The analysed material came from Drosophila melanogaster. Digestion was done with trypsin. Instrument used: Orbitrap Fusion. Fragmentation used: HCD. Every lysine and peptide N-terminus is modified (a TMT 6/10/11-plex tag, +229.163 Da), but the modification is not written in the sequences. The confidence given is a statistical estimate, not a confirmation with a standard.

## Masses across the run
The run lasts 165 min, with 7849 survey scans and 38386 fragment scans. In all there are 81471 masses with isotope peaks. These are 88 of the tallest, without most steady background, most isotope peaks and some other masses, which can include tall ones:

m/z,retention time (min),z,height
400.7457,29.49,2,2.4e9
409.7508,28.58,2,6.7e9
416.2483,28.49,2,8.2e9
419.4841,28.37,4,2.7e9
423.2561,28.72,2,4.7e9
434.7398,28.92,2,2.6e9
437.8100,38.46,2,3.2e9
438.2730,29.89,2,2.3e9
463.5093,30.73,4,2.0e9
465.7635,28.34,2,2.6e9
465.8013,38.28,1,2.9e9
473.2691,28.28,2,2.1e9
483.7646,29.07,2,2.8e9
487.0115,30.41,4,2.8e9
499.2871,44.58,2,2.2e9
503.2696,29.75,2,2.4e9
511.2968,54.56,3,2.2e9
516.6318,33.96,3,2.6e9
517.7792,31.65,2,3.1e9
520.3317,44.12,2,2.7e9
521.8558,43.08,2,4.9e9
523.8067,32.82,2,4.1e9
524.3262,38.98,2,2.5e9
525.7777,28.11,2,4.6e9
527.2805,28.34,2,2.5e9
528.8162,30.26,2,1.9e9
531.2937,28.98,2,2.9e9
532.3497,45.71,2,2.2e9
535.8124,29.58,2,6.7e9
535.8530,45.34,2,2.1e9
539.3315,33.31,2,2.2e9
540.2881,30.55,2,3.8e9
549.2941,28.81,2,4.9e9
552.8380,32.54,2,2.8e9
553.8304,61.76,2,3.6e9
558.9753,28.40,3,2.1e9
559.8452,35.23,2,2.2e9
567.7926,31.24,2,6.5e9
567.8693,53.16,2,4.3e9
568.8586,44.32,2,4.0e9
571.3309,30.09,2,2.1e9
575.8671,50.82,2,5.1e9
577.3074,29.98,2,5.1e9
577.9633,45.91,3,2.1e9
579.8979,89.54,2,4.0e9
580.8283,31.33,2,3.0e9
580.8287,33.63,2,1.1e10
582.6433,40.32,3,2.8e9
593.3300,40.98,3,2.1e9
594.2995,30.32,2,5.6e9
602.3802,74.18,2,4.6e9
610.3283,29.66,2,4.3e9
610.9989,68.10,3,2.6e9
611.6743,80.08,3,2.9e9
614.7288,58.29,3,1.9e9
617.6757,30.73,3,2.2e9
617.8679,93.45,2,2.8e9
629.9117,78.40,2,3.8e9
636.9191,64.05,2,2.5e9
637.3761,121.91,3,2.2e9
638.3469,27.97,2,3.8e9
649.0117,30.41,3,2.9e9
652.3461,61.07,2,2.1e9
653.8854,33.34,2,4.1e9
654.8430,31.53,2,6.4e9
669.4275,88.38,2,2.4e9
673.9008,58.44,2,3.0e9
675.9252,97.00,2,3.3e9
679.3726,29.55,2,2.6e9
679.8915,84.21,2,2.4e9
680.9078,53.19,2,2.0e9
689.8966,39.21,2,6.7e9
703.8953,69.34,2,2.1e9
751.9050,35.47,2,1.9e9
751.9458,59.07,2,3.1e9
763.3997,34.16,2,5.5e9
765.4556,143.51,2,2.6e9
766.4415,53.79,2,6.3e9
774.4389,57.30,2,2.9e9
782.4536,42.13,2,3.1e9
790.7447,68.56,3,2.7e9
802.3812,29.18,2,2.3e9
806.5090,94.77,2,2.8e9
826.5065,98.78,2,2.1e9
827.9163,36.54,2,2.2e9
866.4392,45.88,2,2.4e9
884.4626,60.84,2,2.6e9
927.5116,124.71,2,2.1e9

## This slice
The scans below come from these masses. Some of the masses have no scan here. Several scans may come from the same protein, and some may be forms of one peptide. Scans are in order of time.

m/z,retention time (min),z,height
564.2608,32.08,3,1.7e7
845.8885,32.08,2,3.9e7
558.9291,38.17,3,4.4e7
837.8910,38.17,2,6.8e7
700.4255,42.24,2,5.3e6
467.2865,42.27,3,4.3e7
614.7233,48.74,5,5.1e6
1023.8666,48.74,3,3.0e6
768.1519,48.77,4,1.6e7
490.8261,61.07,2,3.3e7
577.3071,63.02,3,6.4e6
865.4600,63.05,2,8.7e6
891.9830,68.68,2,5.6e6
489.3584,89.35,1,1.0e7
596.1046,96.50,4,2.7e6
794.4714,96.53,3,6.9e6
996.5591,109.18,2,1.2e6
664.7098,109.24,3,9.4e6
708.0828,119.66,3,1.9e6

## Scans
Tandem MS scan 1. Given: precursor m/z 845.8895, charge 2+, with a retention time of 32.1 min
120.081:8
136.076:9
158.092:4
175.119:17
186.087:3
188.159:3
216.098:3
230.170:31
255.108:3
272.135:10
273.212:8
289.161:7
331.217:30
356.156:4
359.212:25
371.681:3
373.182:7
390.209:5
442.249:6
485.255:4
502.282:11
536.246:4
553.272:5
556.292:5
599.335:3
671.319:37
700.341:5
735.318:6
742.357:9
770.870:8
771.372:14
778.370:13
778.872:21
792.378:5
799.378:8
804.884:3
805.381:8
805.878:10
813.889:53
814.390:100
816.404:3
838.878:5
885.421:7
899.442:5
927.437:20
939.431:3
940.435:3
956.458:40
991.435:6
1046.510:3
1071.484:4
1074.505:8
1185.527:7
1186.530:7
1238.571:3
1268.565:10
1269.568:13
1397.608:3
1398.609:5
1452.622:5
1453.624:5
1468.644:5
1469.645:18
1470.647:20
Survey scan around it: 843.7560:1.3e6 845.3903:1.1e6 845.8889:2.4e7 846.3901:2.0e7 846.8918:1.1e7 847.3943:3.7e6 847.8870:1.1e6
Candidates, best first:
  EM[Oxidation]NDAGQFYTNR (99%)
Protein: Adenylyl cyclase-associated protein (capt, Q9VPX6)
Peak assignments: 814.390 [p-CH4SO²⁺ iso1] | 813.889 [p-CH4SO²⁺] | 956.458 [y8] | 671.319 [b4-CH4SO] | 230.170 [tag ion] | 331.217 [a1] | 359.212 [b1] | 927.437 [b7-CH4SO] | 175.119 [y1] | 1269.568 [y11-CH4SO iso1] | 1268.565 [y11-CH4SO] | 272.135 [y2-NH3] | 742.357 [b5-CH4SO] | 136.076 [immonium Y] | 120.081 [immonium F] | 799.378 [b6-CH4SO] | 1074.505 [b8-CH4SO] | 1186.530 [y10 iso1] | 1185.527 [y10] | 373.182 [y3-NH3] | 289.161 [y2] | 885.421 [y7] | 991.435 [b7] | 442.249 [b2-CH4SO] | 735.318 [b4] | 553.272 [y4] | 390.209 [y3] | 700.341 [y5] | 556.292 [b3-CH4SO] | 158.092 [y1-NH3] | 536.246 [y9²⁺] | 1071.484 [y9] | 940.435 [y8-NH3 iso1] | 939.431 [y8-NH3]

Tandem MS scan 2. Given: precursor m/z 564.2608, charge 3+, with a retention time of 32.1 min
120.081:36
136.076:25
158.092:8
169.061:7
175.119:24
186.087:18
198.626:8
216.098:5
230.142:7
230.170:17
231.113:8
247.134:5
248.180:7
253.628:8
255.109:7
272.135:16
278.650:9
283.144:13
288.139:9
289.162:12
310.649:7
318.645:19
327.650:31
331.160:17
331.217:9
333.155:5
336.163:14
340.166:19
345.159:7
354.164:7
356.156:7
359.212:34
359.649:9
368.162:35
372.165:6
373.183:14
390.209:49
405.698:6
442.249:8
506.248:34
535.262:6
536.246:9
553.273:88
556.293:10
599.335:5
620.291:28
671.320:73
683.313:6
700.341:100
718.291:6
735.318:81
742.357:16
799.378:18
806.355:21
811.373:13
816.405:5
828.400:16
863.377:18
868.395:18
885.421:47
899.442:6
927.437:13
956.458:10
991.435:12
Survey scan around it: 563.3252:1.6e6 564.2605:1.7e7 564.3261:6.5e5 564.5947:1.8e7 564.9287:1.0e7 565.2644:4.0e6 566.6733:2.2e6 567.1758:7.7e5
Same neutral mass as scan 1, in a different charge state and at about the same time. Shared peaks include scan 1's y1, y2, y3, y4, y5, y7, y8 and y9²⁺.
Candidates, best first:
  EM[Oxidation]NDAGQFYTNR (99%)
Protein: Adenylyl cyclase-associated protein (capt, Q9VPX6)
Peak assignments: 700.341 [y5] | 553.273 [y4] | 735.318 [b4] | 671.320 [b4-CH4SO] | 390.209 [y3] | 885.421 [y7] | 120.081 [immonium F] | 506.248 [b2] | 359.212 [b1] | 620.291 [b3] | 136.076 [immonium Y] | 175.119 [y1] | 806.355 [b5] | 799.378 [b6-CH4SO] | 868.395 [y7-NH3] | 863.377 [b6] | 186.087 [internal GQ] | 230.170 [tag ion] | 272.135 [y2-NH3] | 742.357 [b5-CH4SO] | 828.400 [y6] | 373.183 [y3-NH3] | 811.373 [y6-NH3] | 927.437 [b7-CH4SO] | 289.162 [y2] | 991.435 [b7] | 956.458 [y8] | 556.293 [b3-CH4SO] | 536.246 [y9²⁺] | 331.217 [a1] | 442.249 [b2-CH4SO] | 158.092 [y1-NH3] | 683.313 [y5-NH3] | 718.291 [b4-NH3] | 535.262 [y4-H2O] | 405.698 [y6-H2O²⁺] | 333.155 [internal GQF] | 216.098 [internal TN]

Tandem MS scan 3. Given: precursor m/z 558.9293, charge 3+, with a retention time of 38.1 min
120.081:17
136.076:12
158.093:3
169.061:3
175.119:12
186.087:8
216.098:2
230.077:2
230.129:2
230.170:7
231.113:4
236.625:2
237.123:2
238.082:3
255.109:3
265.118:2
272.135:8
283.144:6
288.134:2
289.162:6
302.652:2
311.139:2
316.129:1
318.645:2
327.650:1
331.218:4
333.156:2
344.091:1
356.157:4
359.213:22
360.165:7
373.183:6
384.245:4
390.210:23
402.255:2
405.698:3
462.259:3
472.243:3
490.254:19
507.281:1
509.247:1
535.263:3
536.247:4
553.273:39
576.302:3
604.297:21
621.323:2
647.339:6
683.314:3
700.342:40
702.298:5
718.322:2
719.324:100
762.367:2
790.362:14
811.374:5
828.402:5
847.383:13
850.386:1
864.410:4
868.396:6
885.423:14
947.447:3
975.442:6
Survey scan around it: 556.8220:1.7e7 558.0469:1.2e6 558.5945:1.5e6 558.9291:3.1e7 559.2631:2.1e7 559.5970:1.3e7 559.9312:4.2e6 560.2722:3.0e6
Relative to scan 2, the neutral mass is about 15.99 Da lighter. Shared peaks include scan 2's y1, y2, y3, y4, y5, y6, y7 and y9²⁺. Shifted by that mass: that scan's b2 to 490.254, b3 to 604.297, b4 to 719.324, b5 to 790.362, b6 to 847.383.
Candidates, best first:
  EMNDAGQFYTNR (99%)
Protein: Adenylyl cyclase-associated protein (capt, Q9VPX6)
Peak assignments: 719.324 [b4] | 700.342 [y5] | 553.273 [y4] | 390.210 [y3] | 359.213 [b1] | 604.297 [b3] | 490.254 [b2] | 120.081 [immonium F] | 790.362 [b5] | 885.423 [y7] | 847.383 [b6] | 175.119 [y1] | 136.076 [immonium Y] | 186.087 [internal GQ] | 272.135 [y2-NH3] | 230.170 [tag ion] | 975.442 [b7] | 868.396 [y7-NH3] | 283.144 [internal FY-CO] | 373.183 [y3-NH3] | 289.162 [y2] | 702.298 [b4-NH3] | 828.402 [y6] | 811.374 [y6-NH3] | 331.218 [a1] | 536.247 [y9²⁺] | 947.447 [a7] | 158.093 [y1-NH3] | 405.698 [y6-H2O²⁺] | 576.302 [a3] | 462.259 [a2] | 535.263 [y4-H2O] | 472.243 [b2-H2O] | 683.314 [y5-NH3] | 311.139 [internal FY] | 762.367 [a5] | 216.098 [internal TN] | 230.077 [internal ND] | 333.156 [internal GQF] | 265.118 [internal YT] | 237.123 [internal YT-CO]

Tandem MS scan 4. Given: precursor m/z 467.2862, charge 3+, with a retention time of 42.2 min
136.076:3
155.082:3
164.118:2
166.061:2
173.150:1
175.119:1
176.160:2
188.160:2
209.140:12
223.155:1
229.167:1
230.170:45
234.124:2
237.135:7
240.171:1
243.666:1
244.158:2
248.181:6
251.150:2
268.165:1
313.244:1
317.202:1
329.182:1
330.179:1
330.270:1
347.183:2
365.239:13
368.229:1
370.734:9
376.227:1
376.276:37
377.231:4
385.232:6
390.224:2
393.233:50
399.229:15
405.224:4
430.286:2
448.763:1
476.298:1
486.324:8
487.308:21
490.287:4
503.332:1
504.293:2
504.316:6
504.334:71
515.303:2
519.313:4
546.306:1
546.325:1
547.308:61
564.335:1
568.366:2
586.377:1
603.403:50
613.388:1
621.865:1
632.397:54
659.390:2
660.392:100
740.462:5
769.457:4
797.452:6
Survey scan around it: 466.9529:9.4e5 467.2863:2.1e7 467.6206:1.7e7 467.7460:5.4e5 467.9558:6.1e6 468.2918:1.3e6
Candidates, best first:
  YPGLHVQK (99%)
Protein: Trifunctional purine biosynthetic protein adenosine-3 (Gart, P00967)
Peak assignments: 660.392 [b4] | 504.334 [y2] | 547.308 [b3] | 632.397 [a4] | 603.403 [y3] | 393.233 [b1] | 230.170 [tag ion] | 376.276 [y1] | 487.308 [y2-NH3] | 399.229 [b5²⁺] | 365.239 [a1] | 209.140 [internal HV-CO] | 370.734 [y4²⁺] | 486.324 [y2-H2O] | 237.135 [internal HV] | 504.316 [y7²⁺] | 797.452 [b5] | 740.462 [y4] | 405.224 [internal PGLH] | 519.313 [a3] | 490.287 [b2] | 769.457 [a5] | 136.076 [immonium Y] | 155.082 [internal PG] | 244.158 [y2-NH3²⁺] | 251.150 [internal LH] | 390.224 [b5-H2O²⁺] | 504.293 [internal PGLHV] | 448.763 [b6²⁺] | 586.377 [y3-NH3] | 223.155 [internal LH-CO] | 268.165 [internal PGL]

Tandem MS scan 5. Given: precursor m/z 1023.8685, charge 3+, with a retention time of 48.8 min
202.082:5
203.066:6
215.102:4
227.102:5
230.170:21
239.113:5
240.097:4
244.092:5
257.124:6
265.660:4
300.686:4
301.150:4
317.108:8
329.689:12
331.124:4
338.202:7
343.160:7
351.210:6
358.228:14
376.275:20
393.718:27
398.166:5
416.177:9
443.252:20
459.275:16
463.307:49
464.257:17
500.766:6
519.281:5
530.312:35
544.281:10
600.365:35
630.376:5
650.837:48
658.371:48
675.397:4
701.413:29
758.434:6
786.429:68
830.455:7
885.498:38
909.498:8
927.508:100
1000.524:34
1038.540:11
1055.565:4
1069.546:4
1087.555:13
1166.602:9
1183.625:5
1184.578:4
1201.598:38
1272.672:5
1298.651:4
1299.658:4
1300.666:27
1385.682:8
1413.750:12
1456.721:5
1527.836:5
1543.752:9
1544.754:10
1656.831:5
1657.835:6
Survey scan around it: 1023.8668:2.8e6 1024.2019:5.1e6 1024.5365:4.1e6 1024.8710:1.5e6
Candidates, best first:
  QTAQQVDSNVILSASDQQPETHSK (99%)
Protein: FI16623p1 (Dmel\CG15653, Q9W2M9)
Peak assignments: 927.508 [y6] | 786.429 [b5] | 463.307 [y2] | 658.371 [b4] | 1201.598 [b9] | 885.498 [b6] | 600.365 [y3] | 530.312 [b3] | 1000.524 [b7] | 701.413 [y4] | 1300.666 [b10] | 230.170 [tag ion] | 376.275 [y1] | 464.257 [y6²⁺] | 459.275 [b2] | 358.228 [b1] | 1087.555 [b8] | 1413.750 [b11] | 1038.540 [y7-NH3] | 1544.754 [y12 iso1] | 416.177 [internal VDSN] | 1543.752 [y12] | 1166.602 [y8-NH3] | 1385.682 [y10] | 317.108 [internal DSN] | 909.498 [y6-H2O] | 343.160 [internal QVD] | 830.455 [y5] | 351.210 [y4²⁺] | 257.124 [internal QQ] | 758.434 [a5] | 203.066 [internal DS] | 1657.835 [y13 iso1] | 1272.672 [a10] | 239.113 [internal TH] | 202.082 [internal SN] | 630.376 [a4] | 1456.721 [y11] | 244.092 [internal DQ] | 519.281 [y7-H2O²⁺] | 1656.831 [y13] | 1183.625 [y8] | 227.102 [internal PE] | 215.102 [internal VD] | 300.686 [y3²⁺] | 331.124 [internal SDQ] | 301.150 [internal TAQ] | 1055.565 [y7] | 1299.658 [y9 iso1] | 1184.578 [b9-NH3] | 1298.651 [y9] | 1069.546 [b8-H2O]

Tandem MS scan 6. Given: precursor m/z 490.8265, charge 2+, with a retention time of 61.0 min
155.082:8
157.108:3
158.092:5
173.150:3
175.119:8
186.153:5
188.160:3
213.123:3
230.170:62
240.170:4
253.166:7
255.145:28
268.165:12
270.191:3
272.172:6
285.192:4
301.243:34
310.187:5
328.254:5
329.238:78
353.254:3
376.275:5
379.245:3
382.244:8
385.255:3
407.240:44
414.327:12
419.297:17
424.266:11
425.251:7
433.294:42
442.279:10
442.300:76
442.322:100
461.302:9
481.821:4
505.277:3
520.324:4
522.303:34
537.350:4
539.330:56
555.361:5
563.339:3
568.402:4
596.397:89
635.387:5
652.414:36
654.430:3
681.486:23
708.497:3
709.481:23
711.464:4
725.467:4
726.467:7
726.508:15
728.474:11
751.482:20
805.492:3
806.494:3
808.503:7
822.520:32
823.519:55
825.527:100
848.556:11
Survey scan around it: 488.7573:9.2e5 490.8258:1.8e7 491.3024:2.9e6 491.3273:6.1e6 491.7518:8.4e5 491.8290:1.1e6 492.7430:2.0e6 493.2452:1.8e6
Candidates, best first: unassigned

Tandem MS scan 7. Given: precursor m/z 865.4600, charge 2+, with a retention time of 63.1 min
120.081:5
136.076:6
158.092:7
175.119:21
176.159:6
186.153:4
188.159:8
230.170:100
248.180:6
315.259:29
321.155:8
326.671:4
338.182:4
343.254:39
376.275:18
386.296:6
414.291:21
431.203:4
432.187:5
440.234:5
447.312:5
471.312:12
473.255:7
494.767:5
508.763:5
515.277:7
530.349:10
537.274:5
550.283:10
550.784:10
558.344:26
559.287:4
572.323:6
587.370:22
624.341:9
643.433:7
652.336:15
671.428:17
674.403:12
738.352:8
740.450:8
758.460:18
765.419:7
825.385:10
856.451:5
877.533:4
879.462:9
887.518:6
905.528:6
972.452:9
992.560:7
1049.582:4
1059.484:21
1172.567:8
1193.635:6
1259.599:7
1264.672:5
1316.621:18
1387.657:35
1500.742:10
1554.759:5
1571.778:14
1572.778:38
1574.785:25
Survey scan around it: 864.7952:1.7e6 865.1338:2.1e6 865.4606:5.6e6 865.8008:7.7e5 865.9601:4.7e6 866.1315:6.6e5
Candidates, best first:
  LAGSISFSGSGAQYR (99%)
Protein: Trifunctional purine biosynthetic protein adenosine-3 (Gart, P00967)
Peak assignments: 230.170 [tag ion] | 343.254 [b1] | 1387.657 [y14] | 315.259 [a1] | 558.344 [b4] | 1059.484 [y10] | 414.291 [b2] | 175.119 [y1] | 1316.621 [y13] | 758.460 [b6] | 671.428 [b5] | 471.312 [b3] | 825.385 [y8] | 530.349 [a4] | 972.452 [y9] | 738.352 [y7] | 740.450 [b6-H2O] | 321.155 [y2-NH3] | 1172.567 [y11] | 643.433 [a5] | 1259.599 [y12] | 158.092 [y1-NH3] | 992.560 [b8] | 905.528 [b7] | 1193.635 [b11] | 136.076 [immonium Y] | 887.518 [b7-H2O] | 386.296 [a2] | 856.451 [p-H2O²⁺] | 120.081 [immonium F] | 1264.672 [b12] | 537.274 [y4] | 338.182 [y2] | 1049.582 [b9] | 877.533 [a7]

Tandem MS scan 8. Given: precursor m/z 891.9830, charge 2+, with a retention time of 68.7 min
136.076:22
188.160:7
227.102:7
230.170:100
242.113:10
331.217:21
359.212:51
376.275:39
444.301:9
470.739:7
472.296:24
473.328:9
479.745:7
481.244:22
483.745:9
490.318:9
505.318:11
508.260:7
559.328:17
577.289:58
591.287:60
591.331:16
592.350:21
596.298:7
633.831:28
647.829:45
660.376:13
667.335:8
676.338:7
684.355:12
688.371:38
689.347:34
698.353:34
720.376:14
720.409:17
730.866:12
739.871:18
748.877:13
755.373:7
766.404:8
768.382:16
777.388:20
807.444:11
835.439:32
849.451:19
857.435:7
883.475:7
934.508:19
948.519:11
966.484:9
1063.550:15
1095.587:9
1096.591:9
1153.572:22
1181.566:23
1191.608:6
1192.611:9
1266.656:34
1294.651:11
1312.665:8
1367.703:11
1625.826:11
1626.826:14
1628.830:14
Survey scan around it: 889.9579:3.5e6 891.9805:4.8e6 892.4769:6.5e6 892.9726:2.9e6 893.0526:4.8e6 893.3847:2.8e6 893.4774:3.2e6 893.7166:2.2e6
Candidates, best first:
  ELSEFVEQSEK (99%)
Protein: UDP-glycosyltransferase (Ugt35A1, Q9XYN4)
Peak assignments: 230.170 [tag ion] | 359.212 [b1] | 376.275 [y1] | 688.371 [b4] | 835.439 [b5] | 472.296 [b2] | 331.217 [a1] | 592.350 [y3] | 934.508 [b6] | 849.451 [y5] | 559.328 [b3] | 720.409 [y4] | 1063.550 [b7] | 660.376 [a4] | 505.318 [y2] | 807.444 [a5] | 948.519 [y6] | 1096.591 [y7 iso1] | 1095.587 [y7] | 1192.611 [b8 iso1] | 444.301 [a2] | 1191.608 [b8]

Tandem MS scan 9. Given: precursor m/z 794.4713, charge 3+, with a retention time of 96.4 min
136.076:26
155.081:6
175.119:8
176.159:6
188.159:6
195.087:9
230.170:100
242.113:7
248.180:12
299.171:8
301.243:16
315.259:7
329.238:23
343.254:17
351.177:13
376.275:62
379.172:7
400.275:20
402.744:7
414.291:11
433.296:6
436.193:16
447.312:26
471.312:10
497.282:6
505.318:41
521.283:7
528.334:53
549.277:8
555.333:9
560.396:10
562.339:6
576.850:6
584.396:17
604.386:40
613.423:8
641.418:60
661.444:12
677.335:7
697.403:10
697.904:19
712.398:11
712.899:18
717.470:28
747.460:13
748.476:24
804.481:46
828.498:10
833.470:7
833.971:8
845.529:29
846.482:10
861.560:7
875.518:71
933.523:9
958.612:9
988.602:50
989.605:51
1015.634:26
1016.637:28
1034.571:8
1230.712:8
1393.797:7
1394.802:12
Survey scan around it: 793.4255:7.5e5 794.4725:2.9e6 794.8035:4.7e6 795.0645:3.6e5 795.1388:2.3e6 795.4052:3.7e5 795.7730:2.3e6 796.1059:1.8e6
Candidates, best first:
  VAQIYALPGSHGIQLVEK (99%)
Protein: Trifunctional purine biosynthetic protein adenosine-3 (Gart, P00967)
Peak assignments: 230.170 [tag ion] | 875.518 [b6] | 376.275 [y1] | 641.418 [b4] | 528.334 [b3] | 989.605 [b7 iso1] | 988.602 [b7] | 804.481 [b5] | 505.318 [y2] | 604.386 [y3] | 845.529 [y5] | 717.470 [y4] | 1016.637 [y7 iso1] | 1015.634 [y7] | 136.076 [immonium Y] | 329.238 [b1] | 400.275 [b2] | 712.899 [b12²⁺ iso1] | 436.193 [internal PGSHG] | 301.243 [a1] | 1394.802 [y11 iso1] | 712.398 [b12²⁺] | 697.403 [y11²⁺] | 828.498 [y5-NH3] | 195.087 [internal HG] | 958.612 [y6] | 549.277 [internal PGSHGI] | 613.423 [a4] | 299.171 [internal GIQ] | 1393.797 [y11] | 379.172 [internal PGSH] | 242.113 [internal PGS] | 576.850 [y8²⁺] | 155.081 [internal PG]

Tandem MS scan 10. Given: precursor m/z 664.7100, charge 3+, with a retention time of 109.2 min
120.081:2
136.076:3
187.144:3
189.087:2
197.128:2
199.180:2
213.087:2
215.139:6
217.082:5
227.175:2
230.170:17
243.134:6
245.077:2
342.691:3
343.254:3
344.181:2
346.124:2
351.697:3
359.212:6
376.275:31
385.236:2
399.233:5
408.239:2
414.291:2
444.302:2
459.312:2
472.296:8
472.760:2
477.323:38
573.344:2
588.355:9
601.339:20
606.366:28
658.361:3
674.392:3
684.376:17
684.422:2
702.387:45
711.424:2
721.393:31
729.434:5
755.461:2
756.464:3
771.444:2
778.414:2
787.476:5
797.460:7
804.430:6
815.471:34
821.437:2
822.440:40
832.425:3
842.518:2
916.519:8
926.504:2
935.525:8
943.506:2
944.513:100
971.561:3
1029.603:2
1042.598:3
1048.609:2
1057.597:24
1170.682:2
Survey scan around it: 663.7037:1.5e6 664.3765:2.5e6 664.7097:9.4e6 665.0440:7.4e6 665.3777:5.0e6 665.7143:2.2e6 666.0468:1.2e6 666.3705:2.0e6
Candidates, best first:
  EIETLELLTDETK (99%)
Protein: Zyx102 protein (Zyx, Q9N675)
Peak assignments: 944.513 [b6] | 702.387 [b4] | 822.440 [y5] | 477.323 [y2] | 815.471 [b5] | 376.275 [y1] | 721.393 [y4] | 606.366 [y3] | 1057.597 [b7] | 601.339 [b3] | 230.170 [tag ion] | 684.376 [b4-H2O] | 588.355 [y3-H2O] | 935.525 [y6] | 916.519 [a6] | 472.296 [b2] | 797.460 [b5-H2O] | 359.212 [b1] | 243.134 [internal IE] | 804.430 [y5-H2O] | 215.139 [internal TL] | 217.082 [internal TD] | 787.476 [a5] | 187.144 [internal TL-CO] | 674.392 [a4] | 1029.603 [a7] | 199.180 [internal LL-CO] | 245.077 [internal DE] | 197.128 [internal TL-H2O] | 459.312 [y2-H2O] | 346.124 [internal TDE] | 926.504 [b6-H2O] | 189.087 [internal TD-CO] | 573.344 [a3] | 1170.682 [b8] | 444.302 [a2] | 1048.609 [y7] | 227.175 [internal LL] | 344.181 [internal IET]

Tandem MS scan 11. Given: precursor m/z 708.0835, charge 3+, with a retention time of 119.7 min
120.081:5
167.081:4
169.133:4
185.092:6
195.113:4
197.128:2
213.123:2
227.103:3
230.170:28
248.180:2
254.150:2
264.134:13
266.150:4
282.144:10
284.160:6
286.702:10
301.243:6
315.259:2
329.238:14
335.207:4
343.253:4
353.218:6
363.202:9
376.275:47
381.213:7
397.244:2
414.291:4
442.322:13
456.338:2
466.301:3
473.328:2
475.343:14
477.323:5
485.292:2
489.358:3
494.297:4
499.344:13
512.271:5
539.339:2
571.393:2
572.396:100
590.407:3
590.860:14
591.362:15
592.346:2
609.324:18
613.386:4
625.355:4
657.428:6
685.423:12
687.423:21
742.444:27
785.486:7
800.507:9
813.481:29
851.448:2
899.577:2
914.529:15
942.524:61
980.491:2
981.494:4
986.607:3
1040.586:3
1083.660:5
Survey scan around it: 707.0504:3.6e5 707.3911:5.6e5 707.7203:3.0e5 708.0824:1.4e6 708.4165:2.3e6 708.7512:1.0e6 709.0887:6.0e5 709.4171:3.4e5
Candidates, best first:
  VLGWGAEPPSVLDPVK (99%)
Protein: Diacylglycerol kinase (Dgkepsilon, O44334)
Peak assignments: 572.396 [y3] | 942.524 [b7] | 376.275 [y1] | 813.481 [b6] | 230.170 [tag ion] | 742.444 [b5] | 687.423 [y4] | 609.324 [internal PPSVLD] | 591.362 [y9²⁺ iso1] | 914.529 [a7] | 590.860 [y9²⁺] | 329.238 [b1] | 475.343 [y2] | 264.134 [internal PPS-H2O] | 499.344 [b3] | 442.322 [b2] | 685.423 [b4] | 282.144 [internal PPS] | 286.702 [y3²⁺] | 800.507 [y5] | 381.213 [internal PPSV] | 785.486 [a6] | 657.428 [a4] | 301.243 [a1] | 185.092 [internal PS] | 284.160 [internal PSV] | 512.271 [internal PSVLD] | 1083.660 [y8] | 494.297 [internal PPSVL] | 167.081 [internal PS-H2O] | 169.133 [internal PV-CO] | 266.150 [internal PSV-H2O] | 195.113 [internal PP] | 335.207 [y4-H2O²⁺] | 986.607 [y7] | 227.103 [internal EP] | 485.292 [y7-NH3²⁺] | 899.577 [y6] | 397.244 [internal PSVL] | 197.128 [internal PV]

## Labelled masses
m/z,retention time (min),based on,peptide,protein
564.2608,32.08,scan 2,EM[Oxidation]NDAGQFYTNR,capt
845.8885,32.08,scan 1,EM[Oxidation]NDAGQFYTNR,capt
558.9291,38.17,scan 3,EMNDAGQFYTNR,capt
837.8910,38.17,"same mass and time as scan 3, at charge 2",EMNDAGQFYTNR,capt
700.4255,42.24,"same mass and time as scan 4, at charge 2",YPGLHVQK,Gart
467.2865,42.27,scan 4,YPGLHVQK,Gart
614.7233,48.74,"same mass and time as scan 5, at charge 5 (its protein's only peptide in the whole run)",QTAQQVDSNVILSASDQQPETHSK,FI16623p1 (Q9W2M9) (rests on one peptide)
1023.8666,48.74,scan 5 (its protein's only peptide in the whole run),QTAQQVDSNVILSASDQQPETHSK,FI16623p1 (Q9W2M9) (rests on one peptide)
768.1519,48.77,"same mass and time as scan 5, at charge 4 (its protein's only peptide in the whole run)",QTAQQVDSNVILSASDQQPETHSK,FI16623p1 (Q9W2M9) (rests on one peptide)
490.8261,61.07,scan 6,unlabelled,-
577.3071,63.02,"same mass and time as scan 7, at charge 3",LAGSISFSGSGAQYR,Gart
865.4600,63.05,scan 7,LAGSISFSGSGAQYR,Gart
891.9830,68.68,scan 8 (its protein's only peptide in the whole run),ELSEFVEQSEK,Ugt35A1 (rests on one peptide)
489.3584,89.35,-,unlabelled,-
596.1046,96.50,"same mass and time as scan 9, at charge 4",VAQIYALPGSHGIQLVEK,Gart
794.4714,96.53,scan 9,VAQIYALPGSHGIQLVEK,Gart
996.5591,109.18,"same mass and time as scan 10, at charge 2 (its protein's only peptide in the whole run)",EIETLELLTDETK,Zyx (rests on one peptide)
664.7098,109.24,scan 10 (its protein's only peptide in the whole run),EIETLELLTDETK,Zyx (rests on one peptide)
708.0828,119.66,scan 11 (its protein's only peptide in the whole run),VLGWGAEPPSVLDPVK,Dgkepsilon (rests on one peptide)

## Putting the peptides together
- Scans 4, 7 and 9: 3 peptides of Trifunctional purine biosynthetic protein adenosine-3 (Gart, P00967). These scans cover residues 27-44, 410-424 and 1270-1277 of its 1353 residues.